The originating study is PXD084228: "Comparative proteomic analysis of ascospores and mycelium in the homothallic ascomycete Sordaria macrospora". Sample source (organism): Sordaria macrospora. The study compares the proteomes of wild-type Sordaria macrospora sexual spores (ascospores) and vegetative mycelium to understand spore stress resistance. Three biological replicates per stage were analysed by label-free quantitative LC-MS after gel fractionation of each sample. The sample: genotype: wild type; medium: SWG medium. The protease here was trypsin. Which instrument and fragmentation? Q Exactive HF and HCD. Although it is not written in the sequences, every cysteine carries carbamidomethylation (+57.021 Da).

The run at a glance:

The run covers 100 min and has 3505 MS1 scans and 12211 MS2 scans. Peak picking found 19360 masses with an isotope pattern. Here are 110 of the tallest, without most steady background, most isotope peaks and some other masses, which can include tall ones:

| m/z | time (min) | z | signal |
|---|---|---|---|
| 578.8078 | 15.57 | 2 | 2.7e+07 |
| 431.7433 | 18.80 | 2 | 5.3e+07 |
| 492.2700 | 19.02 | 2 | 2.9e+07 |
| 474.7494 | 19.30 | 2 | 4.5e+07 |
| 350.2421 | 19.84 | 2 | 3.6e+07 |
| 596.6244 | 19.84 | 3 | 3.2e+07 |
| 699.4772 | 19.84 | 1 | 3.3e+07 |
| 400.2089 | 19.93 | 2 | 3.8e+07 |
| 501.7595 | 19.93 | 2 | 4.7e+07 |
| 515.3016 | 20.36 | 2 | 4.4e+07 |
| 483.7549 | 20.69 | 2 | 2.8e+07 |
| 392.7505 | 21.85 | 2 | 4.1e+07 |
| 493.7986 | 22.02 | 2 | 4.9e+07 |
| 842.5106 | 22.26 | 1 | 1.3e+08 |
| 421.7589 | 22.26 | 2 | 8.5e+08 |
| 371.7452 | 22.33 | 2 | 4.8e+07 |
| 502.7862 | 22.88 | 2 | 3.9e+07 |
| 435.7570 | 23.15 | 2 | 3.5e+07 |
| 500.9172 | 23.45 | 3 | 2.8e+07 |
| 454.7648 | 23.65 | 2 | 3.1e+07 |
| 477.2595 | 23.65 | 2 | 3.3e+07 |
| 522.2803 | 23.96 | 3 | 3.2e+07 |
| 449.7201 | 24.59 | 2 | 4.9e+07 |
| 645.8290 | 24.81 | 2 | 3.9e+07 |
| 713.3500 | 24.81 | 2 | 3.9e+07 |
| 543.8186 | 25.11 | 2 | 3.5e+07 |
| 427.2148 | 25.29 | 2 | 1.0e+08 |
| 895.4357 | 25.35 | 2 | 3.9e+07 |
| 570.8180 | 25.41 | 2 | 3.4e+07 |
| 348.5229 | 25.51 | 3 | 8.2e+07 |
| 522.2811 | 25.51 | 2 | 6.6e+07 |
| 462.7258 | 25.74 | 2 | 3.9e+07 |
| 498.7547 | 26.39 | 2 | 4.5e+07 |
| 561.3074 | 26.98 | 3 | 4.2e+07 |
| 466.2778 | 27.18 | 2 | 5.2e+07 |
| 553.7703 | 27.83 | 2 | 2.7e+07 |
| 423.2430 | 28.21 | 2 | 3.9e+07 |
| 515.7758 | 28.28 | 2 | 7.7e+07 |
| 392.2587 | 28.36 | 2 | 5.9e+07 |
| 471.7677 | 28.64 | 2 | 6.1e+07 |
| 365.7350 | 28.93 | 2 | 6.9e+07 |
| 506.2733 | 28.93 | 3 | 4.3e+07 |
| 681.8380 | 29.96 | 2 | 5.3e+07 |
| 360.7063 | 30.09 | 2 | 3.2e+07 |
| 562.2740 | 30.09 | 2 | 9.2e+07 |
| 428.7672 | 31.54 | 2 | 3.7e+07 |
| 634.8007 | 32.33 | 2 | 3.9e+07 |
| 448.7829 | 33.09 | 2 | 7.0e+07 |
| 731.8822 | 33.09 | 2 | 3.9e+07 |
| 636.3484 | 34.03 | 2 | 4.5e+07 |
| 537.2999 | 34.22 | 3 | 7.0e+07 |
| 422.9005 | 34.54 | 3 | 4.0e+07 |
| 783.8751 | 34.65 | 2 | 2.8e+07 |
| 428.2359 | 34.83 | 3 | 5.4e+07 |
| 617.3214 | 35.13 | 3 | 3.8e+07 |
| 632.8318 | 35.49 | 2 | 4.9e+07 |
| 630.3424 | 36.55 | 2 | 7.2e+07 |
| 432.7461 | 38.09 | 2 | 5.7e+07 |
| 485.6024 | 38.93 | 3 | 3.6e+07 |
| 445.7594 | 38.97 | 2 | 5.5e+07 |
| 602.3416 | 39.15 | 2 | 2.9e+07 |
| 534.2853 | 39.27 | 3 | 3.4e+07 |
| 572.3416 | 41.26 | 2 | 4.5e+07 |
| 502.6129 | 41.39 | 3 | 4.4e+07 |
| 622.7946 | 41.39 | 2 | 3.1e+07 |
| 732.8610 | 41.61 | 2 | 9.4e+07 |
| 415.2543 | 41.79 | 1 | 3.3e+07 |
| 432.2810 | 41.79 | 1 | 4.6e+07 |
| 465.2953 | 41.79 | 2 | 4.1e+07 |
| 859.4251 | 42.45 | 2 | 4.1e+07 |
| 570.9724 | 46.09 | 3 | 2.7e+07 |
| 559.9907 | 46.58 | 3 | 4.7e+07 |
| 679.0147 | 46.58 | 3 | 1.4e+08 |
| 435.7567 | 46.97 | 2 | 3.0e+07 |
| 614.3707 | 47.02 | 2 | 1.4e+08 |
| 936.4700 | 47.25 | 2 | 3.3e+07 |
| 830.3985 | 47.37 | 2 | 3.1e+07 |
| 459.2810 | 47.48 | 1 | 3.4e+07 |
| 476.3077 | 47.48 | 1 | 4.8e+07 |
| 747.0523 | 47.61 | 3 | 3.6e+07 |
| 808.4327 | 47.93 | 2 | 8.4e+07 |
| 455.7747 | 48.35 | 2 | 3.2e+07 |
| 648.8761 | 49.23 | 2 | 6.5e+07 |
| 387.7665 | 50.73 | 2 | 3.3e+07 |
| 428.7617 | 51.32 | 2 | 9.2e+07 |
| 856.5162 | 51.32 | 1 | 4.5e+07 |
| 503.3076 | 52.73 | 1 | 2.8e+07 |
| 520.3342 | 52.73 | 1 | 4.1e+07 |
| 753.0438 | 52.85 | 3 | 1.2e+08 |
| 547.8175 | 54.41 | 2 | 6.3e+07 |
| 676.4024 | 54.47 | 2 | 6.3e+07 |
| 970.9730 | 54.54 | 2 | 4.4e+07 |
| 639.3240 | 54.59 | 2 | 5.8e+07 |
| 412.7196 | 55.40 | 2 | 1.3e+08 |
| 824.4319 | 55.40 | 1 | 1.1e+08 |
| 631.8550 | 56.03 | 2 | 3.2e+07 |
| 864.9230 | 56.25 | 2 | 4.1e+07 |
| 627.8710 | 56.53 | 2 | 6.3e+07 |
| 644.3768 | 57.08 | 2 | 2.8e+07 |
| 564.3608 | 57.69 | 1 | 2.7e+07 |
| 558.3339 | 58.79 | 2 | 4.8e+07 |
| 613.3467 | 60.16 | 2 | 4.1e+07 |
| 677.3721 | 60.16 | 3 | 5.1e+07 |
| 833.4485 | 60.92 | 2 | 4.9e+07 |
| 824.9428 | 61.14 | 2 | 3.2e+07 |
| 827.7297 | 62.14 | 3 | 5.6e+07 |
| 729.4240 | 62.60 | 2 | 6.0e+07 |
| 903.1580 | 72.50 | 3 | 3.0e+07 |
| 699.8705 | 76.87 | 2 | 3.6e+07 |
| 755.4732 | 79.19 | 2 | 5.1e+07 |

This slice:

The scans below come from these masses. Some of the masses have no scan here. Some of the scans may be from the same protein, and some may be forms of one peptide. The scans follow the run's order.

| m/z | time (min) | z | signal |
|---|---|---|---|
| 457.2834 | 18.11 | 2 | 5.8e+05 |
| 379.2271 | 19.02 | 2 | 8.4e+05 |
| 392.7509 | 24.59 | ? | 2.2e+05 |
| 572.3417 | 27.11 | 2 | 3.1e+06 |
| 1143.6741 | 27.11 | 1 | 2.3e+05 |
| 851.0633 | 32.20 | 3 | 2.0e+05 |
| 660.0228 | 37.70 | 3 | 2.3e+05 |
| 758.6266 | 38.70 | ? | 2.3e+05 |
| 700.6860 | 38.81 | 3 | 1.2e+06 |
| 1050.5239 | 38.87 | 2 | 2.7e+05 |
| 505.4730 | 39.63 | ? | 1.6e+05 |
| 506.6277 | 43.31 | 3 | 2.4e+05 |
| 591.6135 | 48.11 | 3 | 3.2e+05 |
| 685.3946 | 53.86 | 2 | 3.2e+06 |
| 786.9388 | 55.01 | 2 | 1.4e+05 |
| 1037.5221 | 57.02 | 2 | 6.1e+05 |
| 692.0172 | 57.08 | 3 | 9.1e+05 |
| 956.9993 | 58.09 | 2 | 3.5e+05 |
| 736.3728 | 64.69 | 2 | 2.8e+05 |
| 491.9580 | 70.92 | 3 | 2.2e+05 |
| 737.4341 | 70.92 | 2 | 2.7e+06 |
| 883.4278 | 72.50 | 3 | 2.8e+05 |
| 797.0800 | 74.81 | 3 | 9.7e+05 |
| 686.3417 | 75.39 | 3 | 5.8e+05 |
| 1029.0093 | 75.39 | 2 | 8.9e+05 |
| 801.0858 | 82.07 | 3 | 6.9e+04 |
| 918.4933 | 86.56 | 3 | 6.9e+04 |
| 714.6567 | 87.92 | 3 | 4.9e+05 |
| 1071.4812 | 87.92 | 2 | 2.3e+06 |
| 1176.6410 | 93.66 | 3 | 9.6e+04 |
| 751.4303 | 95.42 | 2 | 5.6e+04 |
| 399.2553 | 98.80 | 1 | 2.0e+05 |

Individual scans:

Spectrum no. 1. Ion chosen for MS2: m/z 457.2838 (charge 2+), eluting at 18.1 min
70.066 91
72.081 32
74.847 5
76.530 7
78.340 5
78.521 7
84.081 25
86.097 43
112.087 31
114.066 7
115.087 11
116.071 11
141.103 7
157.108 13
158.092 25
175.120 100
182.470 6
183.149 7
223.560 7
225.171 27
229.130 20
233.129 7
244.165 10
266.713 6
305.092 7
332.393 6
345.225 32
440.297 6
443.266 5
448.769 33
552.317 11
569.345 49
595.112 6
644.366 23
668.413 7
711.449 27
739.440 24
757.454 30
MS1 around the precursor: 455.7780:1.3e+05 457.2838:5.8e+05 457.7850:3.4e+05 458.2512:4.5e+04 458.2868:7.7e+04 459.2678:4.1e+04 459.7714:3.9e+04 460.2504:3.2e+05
Proposed peptides: {"RLGIEVAR": "99%"}
Protein: ribose-phosphate diphosphokinase (SMACR_00772, A0A8S8ZZX8)
Matched peaks: 72.08 -> imm. V; 86.10 -> imm. L/I; 112.09 -> imm. R-NH3; 157.11 -> y1-H2O; 158.09 -> y1-NH3; 175.12 -> y1; 229.13 -> y2-NH3; 345.23 -> y3; 440.30 -> b4; 448.77 -> parent-NH3++; 552.32 -> b5-NH3; 569.35 -> b5; 644.37 -> y6; 668.41 -> b6; 711.45 -> a7; 739.44 -> b7; 757.45 -> y7

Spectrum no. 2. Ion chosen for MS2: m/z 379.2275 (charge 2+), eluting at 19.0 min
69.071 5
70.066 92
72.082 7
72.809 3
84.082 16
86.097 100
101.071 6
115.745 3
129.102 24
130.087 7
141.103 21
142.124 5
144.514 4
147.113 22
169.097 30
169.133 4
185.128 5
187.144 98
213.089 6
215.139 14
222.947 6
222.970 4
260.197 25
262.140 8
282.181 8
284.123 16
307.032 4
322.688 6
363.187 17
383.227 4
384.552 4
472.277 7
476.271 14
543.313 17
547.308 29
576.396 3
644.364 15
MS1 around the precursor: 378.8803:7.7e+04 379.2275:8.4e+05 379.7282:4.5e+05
Proposed peptides: {"IPALTDK": "99%"}
Protein: Glutathione S-transferase (SMACR_04477, A0A8S9A1Q6)
Matched peaks: 70.07 -> imm. P; 84.08 -> imm. K-NH3; 86.10 -> imm. L/I; 129.10 -> y1-H2O; 130.09 -> y1-NH3; 141.10 -> int(PA-CO); 147.11 -> y1; 169.10 -> int(PA); 185.13 -> int(AL); 187.14 -> int(LT-CO); 215.14 -> int(LT); 262.14 -> y2; 282.18 -> b3; 322.69 -> y6++; 363.19 -> y3; 383.23 -> int(PALT); 476.27 -> y4; 547.31 -> y5; 644.36 -> y6

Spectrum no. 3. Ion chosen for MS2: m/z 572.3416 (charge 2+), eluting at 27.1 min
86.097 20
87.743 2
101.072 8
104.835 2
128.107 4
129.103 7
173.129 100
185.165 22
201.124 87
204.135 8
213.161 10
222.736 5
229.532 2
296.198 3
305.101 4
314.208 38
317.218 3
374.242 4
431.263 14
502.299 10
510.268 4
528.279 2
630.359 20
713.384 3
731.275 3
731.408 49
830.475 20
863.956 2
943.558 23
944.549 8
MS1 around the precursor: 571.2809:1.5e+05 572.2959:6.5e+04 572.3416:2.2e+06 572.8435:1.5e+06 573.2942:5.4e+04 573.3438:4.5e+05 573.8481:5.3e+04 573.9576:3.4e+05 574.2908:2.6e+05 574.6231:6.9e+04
Proposed peptides: {"TVLVTGAAGGLGK": "99%"}
Protein: Uncharacterized protein (SMACR_01294, A0A8S8ZWB9)
Matched peaks: 86.10 -> imm. L/I; 129.10 -> y1-H2O; 173.13 -> a2; 185.17 -> int(VL-CO); 201.12 -> b2; 204.14 -> y2; 213.16 -> int(VL); 296.20 -> b3-H2O; 314.21 -> b3; 317.22 -> y3; 374.24 -> y4; 431.26 -> y5; 502.30 -> y6; 630.36 -> y8; 731.41 -> y9; 830.48 -> y10; 943.56 -> y11

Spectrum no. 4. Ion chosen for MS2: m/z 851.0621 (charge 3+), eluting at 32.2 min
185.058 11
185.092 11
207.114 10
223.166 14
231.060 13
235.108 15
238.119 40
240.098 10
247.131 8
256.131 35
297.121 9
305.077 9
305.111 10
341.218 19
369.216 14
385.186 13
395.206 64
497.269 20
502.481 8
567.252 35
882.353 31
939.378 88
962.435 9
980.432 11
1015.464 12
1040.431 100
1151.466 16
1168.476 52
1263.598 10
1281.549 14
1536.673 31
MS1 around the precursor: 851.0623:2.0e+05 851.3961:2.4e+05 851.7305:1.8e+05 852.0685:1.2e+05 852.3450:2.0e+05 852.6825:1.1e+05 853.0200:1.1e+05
Proposed peptides: {"GSTSGQQQQIPSALQTGGEEGDYGR": "90%"}
Protein: Pyridoxamine 5'-phosphate oxidase N-terminal domain-containing protein (SMACR_01281, A0A8S8ZZQ0)
Matched peaks: 185.09 -> int(PS); 395.21 -> y3; 497.27 -> int(PSALQ); 567.25 -> y5; 882.35 -> y8; 939.38 -> y9; 1015.46 -> b10; 1040.43 -> y10; 1151.47 -> y11-NH3; 1168.48 -> y11; 1281.55 -> y12; 1536.67 -> y15

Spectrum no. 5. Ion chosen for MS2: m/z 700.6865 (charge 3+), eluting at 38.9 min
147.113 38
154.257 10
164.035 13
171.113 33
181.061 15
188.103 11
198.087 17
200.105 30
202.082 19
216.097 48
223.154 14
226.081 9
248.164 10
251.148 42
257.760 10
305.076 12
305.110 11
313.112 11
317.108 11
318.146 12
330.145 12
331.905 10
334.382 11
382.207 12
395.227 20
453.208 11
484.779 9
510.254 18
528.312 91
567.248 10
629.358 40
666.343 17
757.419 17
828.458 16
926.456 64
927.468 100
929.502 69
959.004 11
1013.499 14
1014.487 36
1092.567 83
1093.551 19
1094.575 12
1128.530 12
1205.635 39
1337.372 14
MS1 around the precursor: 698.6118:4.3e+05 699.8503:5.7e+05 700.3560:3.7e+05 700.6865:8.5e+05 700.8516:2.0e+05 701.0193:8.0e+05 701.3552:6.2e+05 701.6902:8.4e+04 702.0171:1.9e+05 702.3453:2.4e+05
Proposed peptides: {"[+42.0106]-ASQNSDIHLYTAQTPNGIK": "90%"}
Protein: Glutathione S-transferase (SMACR_04477, A0A8S9A1Q6)
Matched peaks: 147.11 -> y1; 317.11 -> int(NSD); 382.21 -> int(PNGI); 453.21 -> int(SDIH); 528.31 -> y5; 629.36 -> y6; 757.42 -> y7; 828.46 -> y8; 929.50 -> y9; 1092.57 -> y10

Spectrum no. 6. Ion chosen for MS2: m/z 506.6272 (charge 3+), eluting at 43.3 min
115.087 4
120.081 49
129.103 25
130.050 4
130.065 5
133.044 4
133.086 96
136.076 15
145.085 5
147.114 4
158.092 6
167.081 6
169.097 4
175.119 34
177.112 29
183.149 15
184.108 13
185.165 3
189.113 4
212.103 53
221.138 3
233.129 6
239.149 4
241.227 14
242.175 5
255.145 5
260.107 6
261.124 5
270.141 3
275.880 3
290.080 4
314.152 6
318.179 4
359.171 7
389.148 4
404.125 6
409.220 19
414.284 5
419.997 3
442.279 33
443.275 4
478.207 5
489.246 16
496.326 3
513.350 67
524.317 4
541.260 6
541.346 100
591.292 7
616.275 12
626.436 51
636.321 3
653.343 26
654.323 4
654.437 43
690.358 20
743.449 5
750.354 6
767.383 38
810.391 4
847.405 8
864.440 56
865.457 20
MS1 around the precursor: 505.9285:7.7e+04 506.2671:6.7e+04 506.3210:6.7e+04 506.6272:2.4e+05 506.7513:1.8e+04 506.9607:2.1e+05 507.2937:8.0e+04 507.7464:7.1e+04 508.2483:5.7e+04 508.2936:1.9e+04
Proposed peptides: {"RITAVIPNFPYAR": "99%"}
Protein: ribose-phosphate diphosphokinase (SMACR_00772, A0A8S8ZZX8)
Matched peaks: 120.08 -> imm. F; 136.08 -> imm. Y; 158.09 -> y1-NH3; 175.12 -> y1; 184.11 -> int(PN-CO); 212.10 -> int(PN); 233.13 -> int(PY-CO); 261.12 -> int(PY); 359.17 -> int(PNF); 409.22 -> y3; 414.28 -> a4; 442.28 -> b4; 489.25 -> y4-NH3; 513.35 -> a5; 524.32 -> b5-NH3; 541.35 -> b5; 626.44 -> a6; 636.32 -> y5-NH3; 653.34 -> y5; 654.44 -> b6; 750.35 -> y6-NH3; 767.38 -> y6; 847.41 -> y7-NH3; 864.44 -> y7

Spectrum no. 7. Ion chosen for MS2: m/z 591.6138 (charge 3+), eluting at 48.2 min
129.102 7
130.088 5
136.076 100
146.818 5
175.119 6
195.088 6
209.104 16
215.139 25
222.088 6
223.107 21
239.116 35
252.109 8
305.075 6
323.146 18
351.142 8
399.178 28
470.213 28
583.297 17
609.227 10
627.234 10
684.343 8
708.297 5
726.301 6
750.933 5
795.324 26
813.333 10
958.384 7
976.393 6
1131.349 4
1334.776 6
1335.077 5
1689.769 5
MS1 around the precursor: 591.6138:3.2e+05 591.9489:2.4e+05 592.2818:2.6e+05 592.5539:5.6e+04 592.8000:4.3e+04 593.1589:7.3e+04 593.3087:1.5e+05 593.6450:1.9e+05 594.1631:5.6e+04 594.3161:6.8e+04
Proposed peptides: {"THN[+0.9840]GESVSYLFNHAPV": "85%"}
Protein: ribose-phosphate diphosphokinase (SMACR_00772, A0A8S8ZZX8)
Matched peaks: 136.08 -> imm. Y; 209.10 -> int(HA); 215.14 -> y2; 252.11 -> int(NH); 323.15 -> int(NHA); 399.18 -> int(FNH); 470.21 -> int(FNHA); 609.23 -> b6-H2O; 627.23 -> b6; 684.34 -> y6; 708.30 -> b7-H2O; 726.30 -> b7; 795.32 -> b8-H2O; 813.33 -> b8; 958.38 -> b9-H2O; 976.39 -> b9

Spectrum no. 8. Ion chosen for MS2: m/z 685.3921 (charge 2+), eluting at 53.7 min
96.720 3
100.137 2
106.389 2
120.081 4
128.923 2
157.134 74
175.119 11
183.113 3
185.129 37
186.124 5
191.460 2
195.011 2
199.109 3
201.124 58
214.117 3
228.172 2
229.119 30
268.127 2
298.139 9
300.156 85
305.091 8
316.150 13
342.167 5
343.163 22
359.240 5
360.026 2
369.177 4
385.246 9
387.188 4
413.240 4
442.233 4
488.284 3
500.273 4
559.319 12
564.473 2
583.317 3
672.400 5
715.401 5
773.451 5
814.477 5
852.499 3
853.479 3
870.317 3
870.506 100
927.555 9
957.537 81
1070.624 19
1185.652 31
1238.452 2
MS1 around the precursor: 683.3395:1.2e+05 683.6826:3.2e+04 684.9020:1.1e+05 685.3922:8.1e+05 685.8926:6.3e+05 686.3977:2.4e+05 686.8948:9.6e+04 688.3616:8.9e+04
Proposed peptides: {"AIDISPTIAEAIR": "99%"}
Protein: ribose-phosphate diphosphokinase (SMACR_00772, A0A8S8ZZX8)
Matched peaks: 157.13 -> a2; 175.12 -> y1; 183.11 -> int(IS-H2O); 185.13 -> b2; 199.11 -> int(PT); 201.12 -> int(IS); 229.12 -> int(ID); 298.14 -> int(DIS-H2O); 300.16 -> b3; 316.15 -> int(DIS); 359.24 -> y3; 385.25 -> a4; 413.24 -> b4; 488.28 -> y4; 500.27 -> b5; 559.32 -> y5; 672.40 -> y6; 773.45 -> y7; 852.50 -> y8-H2O; 853.48 -> y8-NH3; 870.51 -> y8; 957.54 -> y9; 1070.62 -> y10; 1185.65 -> y11

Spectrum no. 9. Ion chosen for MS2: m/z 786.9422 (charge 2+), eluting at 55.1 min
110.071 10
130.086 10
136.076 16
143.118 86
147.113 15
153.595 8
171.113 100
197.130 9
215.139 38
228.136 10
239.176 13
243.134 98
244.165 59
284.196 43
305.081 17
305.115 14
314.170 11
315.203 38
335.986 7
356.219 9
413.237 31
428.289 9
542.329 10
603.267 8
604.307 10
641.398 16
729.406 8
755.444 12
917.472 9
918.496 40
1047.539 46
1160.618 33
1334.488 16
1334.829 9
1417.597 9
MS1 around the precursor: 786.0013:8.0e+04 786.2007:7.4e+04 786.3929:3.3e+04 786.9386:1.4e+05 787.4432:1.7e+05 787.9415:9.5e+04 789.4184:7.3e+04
Proposed peptides: {"AVLELEYNVNLAPK": "90%"}
Protein: Catechol dioxygenase (SMACR_00655, A0A8S8ZV27)
Matched peaks: 130.09 -> y1-NH3; 136.08 -> imm. Y; 143.12 -> a2; 147.11 -> y1; 171.11 -> b2; 215.14 -> int(LE-CO); 228.14 -> int(NL); 243.13 -> int(LE); 244.17 -> y2; 284.20 -> b3; 315.20 -> y3; 356.22 -> int(LEL); 413.24 -> b4; 428.29 -> y4; 542.33 -> y5; 641.40 -> y6; 755.44 -> y7; 918.50 -> y8; 1047.54 -> y9; 1160.62 -> y10

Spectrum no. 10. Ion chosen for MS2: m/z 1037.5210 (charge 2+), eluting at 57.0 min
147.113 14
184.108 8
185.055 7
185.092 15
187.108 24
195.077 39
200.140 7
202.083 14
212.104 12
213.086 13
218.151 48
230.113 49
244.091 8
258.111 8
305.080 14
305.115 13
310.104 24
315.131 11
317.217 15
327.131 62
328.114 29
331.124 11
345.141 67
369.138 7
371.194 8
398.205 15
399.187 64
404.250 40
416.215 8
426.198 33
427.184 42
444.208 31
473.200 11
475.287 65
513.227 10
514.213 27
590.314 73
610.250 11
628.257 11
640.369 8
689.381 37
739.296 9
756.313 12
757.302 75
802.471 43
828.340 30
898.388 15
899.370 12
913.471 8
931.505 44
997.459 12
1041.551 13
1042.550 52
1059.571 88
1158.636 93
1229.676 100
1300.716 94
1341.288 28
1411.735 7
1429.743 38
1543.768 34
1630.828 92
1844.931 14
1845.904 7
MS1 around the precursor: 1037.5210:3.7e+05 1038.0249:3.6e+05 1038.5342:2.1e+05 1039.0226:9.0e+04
Proposed peptides: {"QTDVSNEAAVQELVDASVAK": "99%"}
Protein: Uncharacterized protein (SMACR_01294, A0A8S8ZWB9)
Matched peaks: 147.11 -> y1; 187.11 -> int(VS); 200.14 -> y2-H2O; 202.08 -> int(SN); 212.10 -> b2-H2O; 213.09 -> b2-NH3; 218.15 -> y2; 230.11 -> b2; 244.09 -> int(NE); 258.11 -> int(QE); 315.13 -> int(NEA); 317.22 -> y3; 327.13 -> b3-H2O; 328.11 -> b3-NH3; 331.12 -> int(SNE); 345.14 -> b3; 371.19 -> int(QEL); 404.25 -> y4; 416.22 -> a4; 426.20 -> b4-H2O; 427.18 -> b4-NH3; 444.21 -> b4; 475.29 -> y5; 513.23 -> b5-H2O; 514.21 -> b5-NH3; 590.31 -> y6; 628.26 -> b6-NH3; 689.38 -> y7; 756.31 -> b7-H2O; 757.30 -> b7-NH3; 802.47 -> y8; 828.34 -> b8-NH3; 898.39 -> b9-H2O; 899.37 -> b9-NH3; 931.51 -> y9; 997.46 -> b10-H2O; 1041.55 -> y10-H2O; 1042.55 -> y10-NH3; 1059.57 -> y10; 1158.64 -> y11; 1229.68 -> y12; 1300.72 -> y13; 1411.74 -> y14-H2O; 1429.74 -> y14; 1630.83 -> y16; 1844.93 -> y18

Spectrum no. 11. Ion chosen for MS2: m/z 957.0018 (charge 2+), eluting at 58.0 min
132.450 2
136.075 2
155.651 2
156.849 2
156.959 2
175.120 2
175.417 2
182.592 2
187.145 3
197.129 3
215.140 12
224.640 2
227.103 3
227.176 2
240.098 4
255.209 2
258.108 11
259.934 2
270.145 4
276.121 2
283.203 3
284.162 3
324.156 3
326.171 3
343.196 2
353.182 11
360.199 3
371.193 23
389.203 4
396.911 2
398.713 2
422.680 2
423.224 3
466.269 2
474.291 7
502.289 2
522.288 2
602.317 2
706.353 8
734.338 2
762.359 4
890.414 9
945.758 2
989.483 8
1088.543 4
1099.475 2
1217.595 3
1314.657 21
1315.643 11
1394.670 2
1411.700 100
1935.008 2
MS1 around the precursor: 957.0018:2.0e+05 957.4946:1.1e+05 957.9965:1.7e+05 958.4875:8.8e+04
Proposed peptides: {"ITSSLPPEVVQCLENAR": "90%"}
Protein: Pyridoxamine 5'-phosphate oxidase N-terminal domain-containing protein (SMACR_01281, A0A8S8ZZQ0)
Matched peaks: 175.12 -> y1; 187.15 -> a2; 197.13 -> b2-H2O; 215.14 -> b2; 227.10 -> int(PE); 258.11 -> int(TSS-H2O); 276.12 -> int(TSS); 284.16 -> b3-H2O; 324.16 -> int(PPE); 326.17 -> int(PEV); 360.20 -> y3; 371.19 -> b4-H2O; 389.20 -> b4; 423.22 -> int(PPEV); 474.29 -> a5; 502.29 -> b5; 706.35 -> y12++; 762.36 -> y6; 890.41 -> y7; 989.48 -> y8; 1088.54 -> y9; 1217.60 -> y10; 1314.66 -> y11; 1394.67 -> y12-NH3; 1411.70 -> y12

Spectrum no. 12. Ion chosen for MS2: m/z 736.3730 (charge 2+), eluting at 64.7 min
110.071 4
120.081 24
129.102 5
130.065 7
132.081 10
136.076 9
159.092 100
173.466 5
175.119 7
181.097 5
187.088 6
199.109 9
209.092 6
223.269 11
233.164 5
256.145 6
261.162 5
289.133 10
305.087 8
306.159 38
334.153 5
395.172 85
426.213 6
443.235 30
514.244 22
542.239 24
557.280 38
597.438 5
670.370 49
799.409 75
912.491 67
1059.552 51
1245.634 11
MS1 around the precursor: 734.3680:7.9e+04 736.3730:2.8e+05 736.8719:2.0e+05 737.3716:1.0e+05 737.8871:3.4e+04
Proposed peptides: {"EPWFLEINPNGR": "99%"}
Protein: Glutathione S-transferase (SMACR_04477, A0A8S9A1Q6)
Matched peaks: 120.08 -> imm. F; 159.09 -> imm. W; 175.12 -> y1; 199.11 -> a2; 209.09 -> b2-H2O; 233.16 -> int(FL-CO); 261.16 -> int(FL); 306.16 -> int(WF-CO); 334.15 -> int(WF); 395.17 -> b3-H2O; 426.21 -> y4-NH3; 443.24 -> y4; 542.24 -> b4-H2O; 557.28 -> y5; 670.37 -> y6; 799.41 -> y7; 912.49 -> y8; 1059.55 -> y9; 1245.63 -> y10

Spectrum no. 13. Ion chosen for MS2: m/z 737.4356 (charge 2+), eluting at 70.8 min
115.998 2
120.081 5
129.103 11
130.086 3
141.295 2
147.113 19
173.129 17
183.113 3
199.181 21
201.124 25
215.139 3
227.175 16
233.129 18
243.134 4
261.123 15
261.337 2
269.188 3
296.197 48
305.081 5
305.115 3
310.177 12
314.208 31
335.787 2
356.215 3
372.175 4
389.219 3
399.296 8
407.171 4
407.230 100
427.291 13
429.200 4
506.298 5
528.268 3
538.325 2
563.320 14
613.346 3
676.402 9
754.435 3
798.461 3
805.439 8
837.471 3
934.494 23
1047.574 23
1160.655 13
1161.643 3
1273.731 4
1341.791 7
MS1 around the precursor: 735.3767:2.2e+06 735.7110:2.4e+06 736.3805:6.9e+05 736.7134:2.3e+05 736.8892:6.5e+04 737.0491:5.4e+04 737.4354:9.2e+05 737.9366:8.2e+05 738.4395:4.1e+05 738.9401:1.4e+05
Proposed peptides: {"ISILLEELGVPYK": "99%"}
Protein: Glutathione S-transferase (SMACR_04477, A0A8S9A1Q6)
Matched peaks: 129.10 -> y1-H2O; 130.09 -> y1-NH3; 147.11 -> y1; 173.13 -> a2; 183.11 -> b2-H2O; 199.18 -> int(IL-CO); 201.12 -> b2; 215.14 -> int(LE-CO); 227.18 -> int(IL); 233.13 -> int(PY-CO); 243.13 -> int(LE); 261.12 -> int(PY); 296.20 -> b3-H2O; 310.18 -> y2; 314.21 -> b3; 372.18 -> int(LEE); 389.22 -> y3-H2O; 399.30 -> a4; 407.23 -> y3; 427.29 -> b4; 429.20 -> int(EELG); 506.30 -> y4; 563.32 -> y5; 676.40 -> y6; 798.46 -> b7; 934.49 -> y8; 1047.57 -> y9; 1160.66 -> y10; 1273.73 -> y11

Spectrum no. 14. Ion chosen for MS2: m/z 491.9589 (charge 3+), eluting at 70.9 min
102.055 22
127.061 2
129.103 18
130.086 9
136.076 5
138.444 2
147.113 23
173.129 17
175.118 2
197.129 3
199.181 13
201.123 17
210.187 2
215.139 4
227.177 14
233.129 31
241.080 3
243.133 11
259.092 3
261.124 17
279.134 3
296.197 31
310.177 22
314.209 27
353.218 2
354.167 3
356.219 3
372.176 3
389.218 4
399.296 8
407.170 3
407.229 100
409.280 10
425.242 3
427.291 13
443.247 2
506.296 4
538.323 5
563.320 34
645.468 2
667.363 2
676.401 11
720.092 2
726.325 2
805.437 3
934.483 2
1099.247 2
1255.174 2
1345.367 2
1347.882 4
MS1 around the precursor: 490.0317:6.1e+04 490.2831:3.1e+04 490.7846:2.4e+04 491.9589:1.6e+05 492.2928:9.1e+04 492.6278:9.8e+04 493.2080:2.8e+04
Same neutral mass as scan 13, in a different charge state and at about the same time. Recurring here: scan 13's b4, y1, y2, y3, y4, y5, y6 and y8.
Proposed peptides: {"ISILLEELGVPYK": "99%"}
Protein: Glutathione S-transferase (SMACR_04477, A0A8S9A1Q6)
Matched peaks: 102.06 -> imm. E; 129.10 -> y1-H2O; 130.09 -> y1-NH3; 136.08 -> imm. Y; 147.11 -> y1; 173.13 -> a2; 197.13 -> int(VP); 199.18 -> int(IL-CO); 201.12 -> b2; 215.14 -> int(LE-CO); 227.18 -> int(IL); 233.13 -> int(PY-CO); 241.08 -> int(EE-H2O); 243.13 -> int(LE); 259.09 -> int(EE); 261.12 -> int(PY); 296.20 -> b3-H2O; 310.18 -> y2; 314.21 -> b3; 354.17 -> int(LEE-H2O); 356.22 -> int(LLE); 372.18 -> int(LEE); 389.22 -> y3-H2O; 399.30 -> a4; 407.23 -> y3; 409.28 -> b4-H2O; 427.29 -> b4; 506.30 -> y4; 563.32 -> y5; 676.40 -> y6; 805.44 -> y7; 934.48 -> y8

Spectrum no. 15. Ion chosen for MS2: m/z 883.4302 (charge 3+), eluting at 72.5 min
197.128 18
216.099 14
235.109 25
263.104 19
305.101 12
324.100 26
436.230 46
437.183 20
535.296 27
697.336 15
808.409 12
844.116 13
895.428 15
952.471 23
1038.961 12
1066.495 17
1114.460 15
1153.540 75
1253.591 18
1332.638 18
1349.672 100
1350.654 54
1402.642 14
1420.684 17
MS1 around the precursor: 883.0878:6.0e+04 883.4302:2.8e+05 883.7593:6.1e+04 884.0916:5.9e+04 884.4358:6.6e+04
Proposed peptides: {"YCLFLSQSDIAPVSNGSCIVFNR via the M+1 peak": "98%"}
Protein: Uncharacterized protein (SMACR_01294, A0A8S8ZWB9)
Matched peaks: 197.13 -> int(PV); 216.10 -> int(SQ); 324.10 -> b2; 436.23 -> y3; 437.18 -> b3; 535.30 -> y4; 697.34 -> b5; 808.41 -> y6; 895.43 -> y7; 952.47 -> y8; 1066.50 -> y9; 1153.54 -> y10; 1332.64 -> y12-NH3; 1349.67 -> y12; 1420.68 -> y13

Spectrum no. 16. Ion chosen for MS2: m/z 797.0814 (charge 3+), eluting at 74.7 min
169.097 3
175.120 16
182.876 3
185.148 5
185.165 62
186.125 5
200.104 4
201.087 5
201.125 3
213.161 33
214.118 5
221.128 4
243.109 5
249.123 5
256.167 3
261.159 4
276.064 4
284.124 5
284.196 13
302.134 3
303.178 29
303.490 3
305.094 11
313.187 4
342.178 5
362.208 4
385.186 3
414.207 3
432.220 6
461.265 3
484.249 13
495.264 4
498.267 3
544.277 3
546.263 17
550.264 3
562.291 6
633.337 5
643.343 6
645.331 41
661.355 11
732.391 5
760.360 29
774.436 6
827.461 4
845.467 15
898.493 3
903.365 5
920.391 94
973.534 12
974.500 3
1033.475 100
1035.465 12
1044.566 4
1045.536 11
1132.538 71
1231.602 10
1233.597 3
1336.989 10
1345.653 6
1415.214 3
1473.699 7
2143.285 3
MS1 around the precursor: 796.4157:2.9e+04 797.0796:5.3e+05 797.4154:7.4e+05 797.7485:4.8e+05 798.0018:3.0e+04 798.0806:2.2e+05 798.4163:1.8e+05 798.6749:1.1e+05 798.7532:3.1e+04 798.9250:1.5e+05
Proposed peptides: {"VIAETFLAAGANVVICDVNEQR": "99%"}
Protein: Uncharacterized protein (SMACR_01294, A0A8S8ZWB9)
Matched peaks: 175.12 -> y1; 185.17 -> a2; 186.13 -> int(NV-CO); 200.10 -> int(AAG); 201.09 -> int(AE); 213.16 -> b2; 214.12 -> int(NV); 221.13 -> int(TF-CO); 243.11 -> int(GAN); 249.12 -> int(TF); 256.17 -> int(LAA); 261.16 -> int(FL); 276.06 -> int(CD); 284.12 -> int(AET-H2O); 284.20 -> b3; 302.13 -> int(AET); 303.18 -> y2; 313.19 -> int(NVV); 342.18 -> int(GANV); 362.21 -> int(TFL); 414.21 -> y3-H2O; 432.22 -> y3; 546.26 -> y4; 643.34 -> b6-H2O; 645.33 -> y5; 661.36 -> b6; 760.36 -> y6; 774.44 -> b7; 827.46 -> b8-H2O; 845.47 -> b8; 898.49 -> b9-H2O; 903.37 -> y7-NH3; 920.39 -> y7; 973.53 -> b10; 1033.48 -> y8; 1044.57 -> b11; 1132.54 -> y9; 1231.60 -> y10; 1345.65 -> y11; 1473.70 -> y13

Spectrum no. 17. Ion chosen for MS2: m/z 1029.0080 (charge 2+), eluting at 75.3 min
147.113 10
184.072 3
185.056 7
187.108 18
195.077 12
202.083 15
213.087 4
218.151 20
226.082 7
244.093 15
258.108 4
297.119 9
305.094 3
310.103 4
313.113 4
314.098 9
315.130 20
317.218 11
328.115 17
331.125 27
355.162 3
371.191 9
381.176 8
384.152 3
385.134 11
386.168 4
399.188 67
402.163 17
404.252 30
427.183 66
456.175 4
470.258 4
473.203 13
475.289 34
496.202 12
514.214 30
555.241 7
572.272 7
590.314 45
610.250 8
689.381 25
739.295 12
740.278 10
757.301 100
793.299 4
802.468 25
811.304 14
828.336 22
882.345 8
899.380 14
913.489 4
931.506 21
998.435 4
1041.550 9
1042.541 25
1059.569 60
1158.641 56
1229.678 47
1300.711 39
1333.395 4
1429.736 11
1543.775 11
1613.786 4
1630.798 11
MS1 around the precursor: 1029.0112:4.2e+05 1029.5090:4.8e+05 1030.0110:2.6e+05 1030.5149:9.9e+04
Relative to scan 10, the neutral mass is about 17.03 Da lighter. Shared peaks include that scan's y7, y8, y9, y10, y11, y12, y13 and y14. Shifted by that mass: that scan's b2 to 213.09, b3 to 328.12, b4 to 427.18.
Proposed peptides: {"[-17.0265]-QTDVSNEAAVQELVDASVAK": "99%"}
Protein: Uncharacterized protein (SMACR_01294, A0A8S8ZWB9)
Matched peaks: 147.11 -> y1; 184.07 -> int(SN-H2O); 187.11 -> int(VS); 195.08 -> b2-H2O; 202.08 -> int(SN); 213.09 -> b2; 218.15 -> y2; 226.08 -> int(NE-H2O); 244.09 -> int(NE); 258.11 -> int(QE); 297.12 -> int(NEA-H2O); 310.10 -> b3-H2O; 313.11 -> int(SNE-H2O); 315.13 -> int(NEA); 317.22 -> y3; 328.12 -> b3; 331.13 -> int(SNE); 371.19 -> int(QEL); 386.17 -> int(NEAA); 399.19 -> a4; 402.16 -> int(SNEA); 404.25 -> y4; 427.18 -> b4; 470.26 -> int(VQEL); 475.29 -> y5; 496.20 -> b5-H2O; 514.21 -> b5; 590.31 -> y6; 610.25 -> b6-H2O; 689.38 -> y7; 739.30 -> b7-H2O; 740.28 -> b7-NH3; 757.30 -> b7; 802.47 -> y8; 811.30 -> b8-NH3; 828.34 -> b8; 882.35 -> b9-NH3; 899.38 -> b9; 913.49 -> y9-H2O; 931.51 -> y9; 998.44 -> b10; 1041.55 -> y10-H2O; 1042.54 -> y10-NH3; 1059.57 -> y10; 1158.64 -> y11; 1229.68 -> y12; 1300.71 -> y13; 1429.74 -> y14; 1543.78 -> y15; 1613.79 -> y16-NH3

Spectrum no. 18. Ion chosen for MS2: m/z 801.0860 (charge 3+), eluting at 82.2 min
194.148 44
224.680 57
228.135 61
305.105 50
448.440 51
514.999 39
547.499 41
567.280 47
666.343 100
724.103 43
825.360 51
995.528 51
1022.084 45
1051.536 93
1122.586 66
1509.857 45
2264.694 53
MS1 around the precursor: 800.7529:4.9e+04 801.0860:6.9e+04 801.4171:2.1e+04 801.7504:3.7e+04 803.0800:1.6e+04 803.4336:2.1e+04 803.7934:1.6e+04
Proposed peptides: {"GIYCM[+15.9949]ALLLGGLAGTNIVDSFAK via the M+1 peak": "60%"}
Protein: Uncharacterized protein (SMACR_01294, A0A8S8ZWB9), if the peptide is right
Matched peaks: 228.14 -> int(LGG); 567.28 -> y5; 666.34 -> y6; 825.36 -> b7; 1051.54 -> b9; 1122.59 -> y11

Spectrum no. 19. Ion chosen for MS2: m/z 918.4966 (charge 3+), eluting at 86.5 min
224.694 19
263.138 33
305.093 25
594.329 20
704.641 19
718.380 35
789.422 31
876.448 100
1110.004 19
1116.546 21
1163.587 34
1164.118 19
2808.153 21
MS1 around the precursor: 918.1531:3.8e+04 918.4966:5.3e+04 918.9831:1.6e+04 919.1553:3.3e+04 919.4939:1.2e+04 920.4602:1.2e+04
Proposed peptides: {"SSSLAALLFNLNTSAVSSISATINGSAR via the M+1 peak": "55%"}
Protein: Pyridoxamine 5'-phosphate oxidase N-terminal domain-containing protein (SMACR_01281, A0A8S8ZZQ0), if the peptide is right
Matched peaks: 718.38 -> y7; 789.42 -> y8; 876.45 -> y9; 1163.59 -> y12

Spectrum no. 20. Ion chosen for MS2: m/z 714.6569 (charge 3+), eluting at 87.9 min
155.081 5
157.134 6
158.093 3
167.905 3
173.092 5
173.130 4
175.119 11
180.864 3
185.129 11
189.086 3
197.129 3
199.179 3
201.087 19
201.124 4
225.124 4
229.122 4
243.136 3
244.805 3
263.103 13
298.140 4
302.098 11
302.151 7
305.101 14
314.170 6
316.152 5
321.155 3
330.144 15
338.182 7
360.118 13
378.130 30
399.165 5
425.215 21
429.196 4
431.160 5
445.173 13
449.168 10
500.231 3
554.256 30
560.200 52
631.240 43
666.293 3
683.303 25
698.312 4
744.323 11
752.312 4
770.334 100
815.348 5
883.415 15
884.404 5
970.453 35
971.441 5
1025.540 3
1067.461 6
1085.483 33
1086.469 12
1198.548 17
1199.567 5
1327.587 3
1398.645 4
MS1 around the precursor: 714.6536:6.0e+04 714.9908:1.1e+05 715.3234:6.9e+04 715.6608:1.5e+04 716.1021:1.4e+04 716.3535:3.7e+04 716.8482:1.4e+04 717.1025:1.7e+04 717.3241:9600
Proposed peptides: {"[-17.0265]-QAFDDAIAELDSLSEESYR": "99%"}
Protein: 14-3-3 domain-containing protein (SMACR_04577, A0A8S9A2I6)
Matched peaks: 155.08 -> a2; 157.13 -> int(AI-CO); 158.09 -> y1-NH3; 173.09 -> int(AE-CO); 173.13 -> int(SL-CO); 175.12 -> y1; 185.13 -> int(AI); 201.09 -> int(AE); 201.12 -> int(SL); 225.12 -> int(EL-H2O); 243.14 -> int(EL); 263.10 -> int(FD); 298.14 -> int(LDS-H2O); 302.10 -> int(DDA); 302.15 -> a3; 314.17 -> int(IAE); 316.15 -> int(LDS); 321.16 -> y2-NH3; 330.14 -> b3; 338.18 -> y2; 378.13 -> int(FDD); 425.22 -> y3; 429.20 -> int(AELD); 445.17 -> b4; 449.17 -> int(AFDD); 554.26 -> y4; 560.20 -> b5; 631.24 -> b6; 683.30 -> y5; 744.32 -> b7; 752.31 -> y6-H2O; 770.33 -> y6; 815.35 -> b8; 883.42 -> y7; 970.45 -> y8; 971.44 -> y17-H2O++; 1067.46 -> y9-H2O; 1085.48 -> y9; 1198.55 -> y10; 1327.59 -> y11; 1398.65 -> y12

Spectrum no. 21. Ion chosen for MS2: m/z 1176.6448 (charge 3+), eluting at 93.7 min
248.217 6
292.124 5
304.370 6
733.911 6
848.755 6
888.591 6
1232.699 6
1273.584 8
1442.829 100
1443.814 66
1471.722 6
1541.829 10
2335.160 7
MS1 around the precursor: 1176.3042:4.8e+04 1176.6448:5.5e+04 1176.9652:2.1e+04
Proposed peptides: {"LSPTVNADTSTWPTLLSSLVPLPTTVISSLGTTR via the M+2 peak": "55%"}
Protein: NAD(P)-binding domain-containing protein (SMACR_06331, A0A8S9A4W0), if the peptide is right
Matched peaks: 1232.70 -> y12; 1273.58 -> b12; 1442.83 -> y14; 1471.72 -> b14

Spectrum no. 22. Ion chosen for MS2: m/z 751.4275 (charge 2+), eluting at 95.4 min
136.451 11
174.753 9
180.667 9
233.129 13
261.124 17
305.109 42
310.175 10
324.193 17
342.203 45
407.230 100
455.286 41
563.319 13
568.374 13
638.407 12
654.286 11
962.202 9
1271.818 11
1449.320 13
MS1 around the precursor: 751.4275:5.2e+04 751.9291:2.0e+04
Relative to scan 13, this peptide measures about 27.98 Da heavier. The peaks in common include that scan's y2, y3 and y5. Moved by the same mass: that scan's b4 to 455.29.
Proposed peptides: {"[+27.9949]-ISILLEELGVPYK": "90%"}
Protein: Glutathione S-transferase (SMACR_04477, A0A8S9A1Q6)
Matched peaks: 233.13 -> int(PY-CO); 261.12 -> int(PY); 310.18 -> y2; 324.19 -> b3-H2O; 342.20 -> b3; 407.23 -> y3; 455.29 -> b4; 563.32 -> y5; 568.37 -> b5

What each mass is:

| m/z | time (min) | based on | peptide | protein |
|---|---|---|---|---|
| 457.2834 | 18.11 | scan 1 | RLGIEVAR | ribose-phosphate diphosphokinase (A0A8S8ZZX8) |
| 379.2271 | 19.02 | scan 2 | IPALTDK | Glutathione S-transferase (A0A8S9A1Q6) |
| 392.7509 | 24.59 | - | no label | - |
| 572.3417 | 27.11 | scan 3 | TVLVTGAAGGLGK | Uncharacterized protein (A0A8S8ZWB9) |
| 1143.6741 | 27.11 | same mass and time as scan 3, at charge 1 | TVLVTGAAGGLGK | Uncharacterized protein (A0A8S8ZWB9) |
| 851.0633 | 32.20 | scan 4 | GSTSGQQQQIPSALQTGGEEGDYGR | Pyridoxamine 5'-phosphate oxidase N-terminal domain-containing protein (A0A8S8ZZQ0) |
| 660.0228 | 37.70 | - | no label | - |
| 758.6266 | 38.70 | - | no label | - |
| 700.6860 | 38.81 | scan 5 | [+42.0106]-ASQNSDIHLYTAQTPNGIK | Glutathione S-transferase (A0A8S9A1Q6) |
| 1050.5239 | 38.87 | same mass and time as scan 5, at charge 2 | [+42.0106]-ASQNSDIHLYTAQTPNGIK | Glutathione S-transferase (A0A8S9A1Q6) |
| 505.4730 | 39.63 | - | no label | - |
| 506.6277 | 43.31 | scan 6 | RITAVIPNFPYAR | ribose-phosphate diphosphokinase (A0A8S8ZZX8) |
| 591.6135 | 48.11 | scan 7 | THN[+0.9840]GESVSYLFNHAPV | ribose-phosphate diphosphokinase (A0A8S8ZZX8) |
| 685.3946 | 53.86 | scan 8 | AIDISPTIAEAIR | ribose-phosphate diphosphokinase (A0A8S8ZZX8) |
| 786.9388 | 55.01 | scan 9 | AVLELEYNVNLAPK | Catechol dioxygenase (A0A8S8ZV27) |
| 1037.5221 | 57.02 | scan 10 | QTDVSNEAAVQELVDASVAK | Uncharacterized protein (A0A8S8ZWB9) |
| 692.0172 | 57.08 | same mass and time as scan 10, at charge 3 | QTDVSNEAAVQELVDASVAK | Uncharacterized protein (A0A8S8ZWB9) |
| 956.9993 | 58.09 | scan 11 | ITSSLPPEVVQCLENAR | Pyridoxamine 5'-phosphate oxidase N-terminal domain-containing protein (A0A8S8ZZQ0) |
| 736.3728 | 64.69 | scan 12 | EPWFLEINPNGR | Glutathione S-transferase (A0A8S9A1Q6) |
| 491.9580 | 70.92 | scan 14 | ISILLEELGVPYK | Glutathione S-transferase (A0A8S9A1Q6) |
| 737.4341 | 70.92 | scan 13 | ISILLEELGVPYK | Glutathione S-transferase (A0A8S9A1Q6) |
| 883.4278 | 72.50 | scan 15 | YCLFLSQSDIAPVSNGSCIVFNR via the M+1 peak | Uncharacterized protein (A0A8S8ZWB9) |
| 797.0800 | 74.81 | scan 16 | VIAETFLAAGANVVICDVNEQR | Uncharacterized protein (A0A8S8ZWB9) |
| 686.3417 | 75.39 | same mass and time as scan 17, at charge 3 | [-17.0265]-QTDVSNEAAVQELVDASVAK | Uncharacterized protein (A0A8S8ZWB9) |
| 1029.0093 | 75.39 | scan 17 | [-17.0265]-QTDVSNEAAVQELVDASVAK | Uncharacterized protein (A0A8S8ZWB9) |
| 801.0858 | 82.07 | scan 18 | GIYCM[+15.9949]ALLLGGLAGTNIVDSFAK via the M+1 peak (uncertain) | Uncharacterized protein (A0A8S8ZWB9), if the peptide is right |
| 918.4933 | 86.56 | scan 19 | SSSLAALLFNLNTSAVSSISATINGSAR via the M+1 peak (uncertain) | Pyridoxamine 5'-phosphate oxidase N-terminal domain-containing protein (A0A8S8ZZQ0), if the peptide is right |
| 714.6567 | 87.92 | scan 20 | [-17.0265]-QAFDDAIAELDSLSEESYR | 14-3-3 domain-containing protein (A0A8S9A2I6) |
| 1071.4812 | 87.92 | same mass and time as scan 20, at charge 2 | [-17.0265]-QAFDDAIAELDSLSEESYR | 14-3-3 domain-containing protein (A0A8S9A2I6) |
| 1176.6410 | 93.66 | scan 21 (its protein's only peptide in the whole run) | LSPTVNADTSTWPTLLSSLVPLPTTVISSLGTTR via the M+2 peak (uncertain) | NAD(P)-binding domain-containing protein (A0A8S9A4W0), if the peptide is right (rests on one peptide) |
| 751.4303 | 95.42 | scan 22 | [+27.9949]-ISILLEELGVPYK | Glutathione S-transferase (A0A8S9A1Q6) |
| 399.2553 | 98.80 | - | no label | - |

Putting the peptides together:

- Scans 1, 6, 7 and 8: 4 peptides of ribose-phosphate diphosphokinase (SMACR_00772, A0A8S8ZZX8). These scans cover residues 27-34, 90-102, 293-305 and 307-322 of its 322 residues.
- Scans 2, 5, 12, 13, 14 and 22: 4 peptides of Glutathione S-transferase (SMACR_04477, A0A8S9A1Q6). These scans cover residues 2-33 and 46-64 of its 255 residues.
- Scans 3, 10, 15, 16 and 17: 4 peptides of Uncharacterized protein (SMACR_01294, A0A8S8ZWB9). These scans cover residues 8-42, 62-81 and 235-257 of its 262 residues. Scan 18 may belong here too.
- Scans 4 and 11: 2 peptides of Pyridoxamine 5'-phosphate oxidase N-terminal domain-containing protein (SMACR_01281, A0A8S8ZZQ0). These scans cover residues 20-36 and 183-207 of its 259 residues. Scan 19 may belong here too.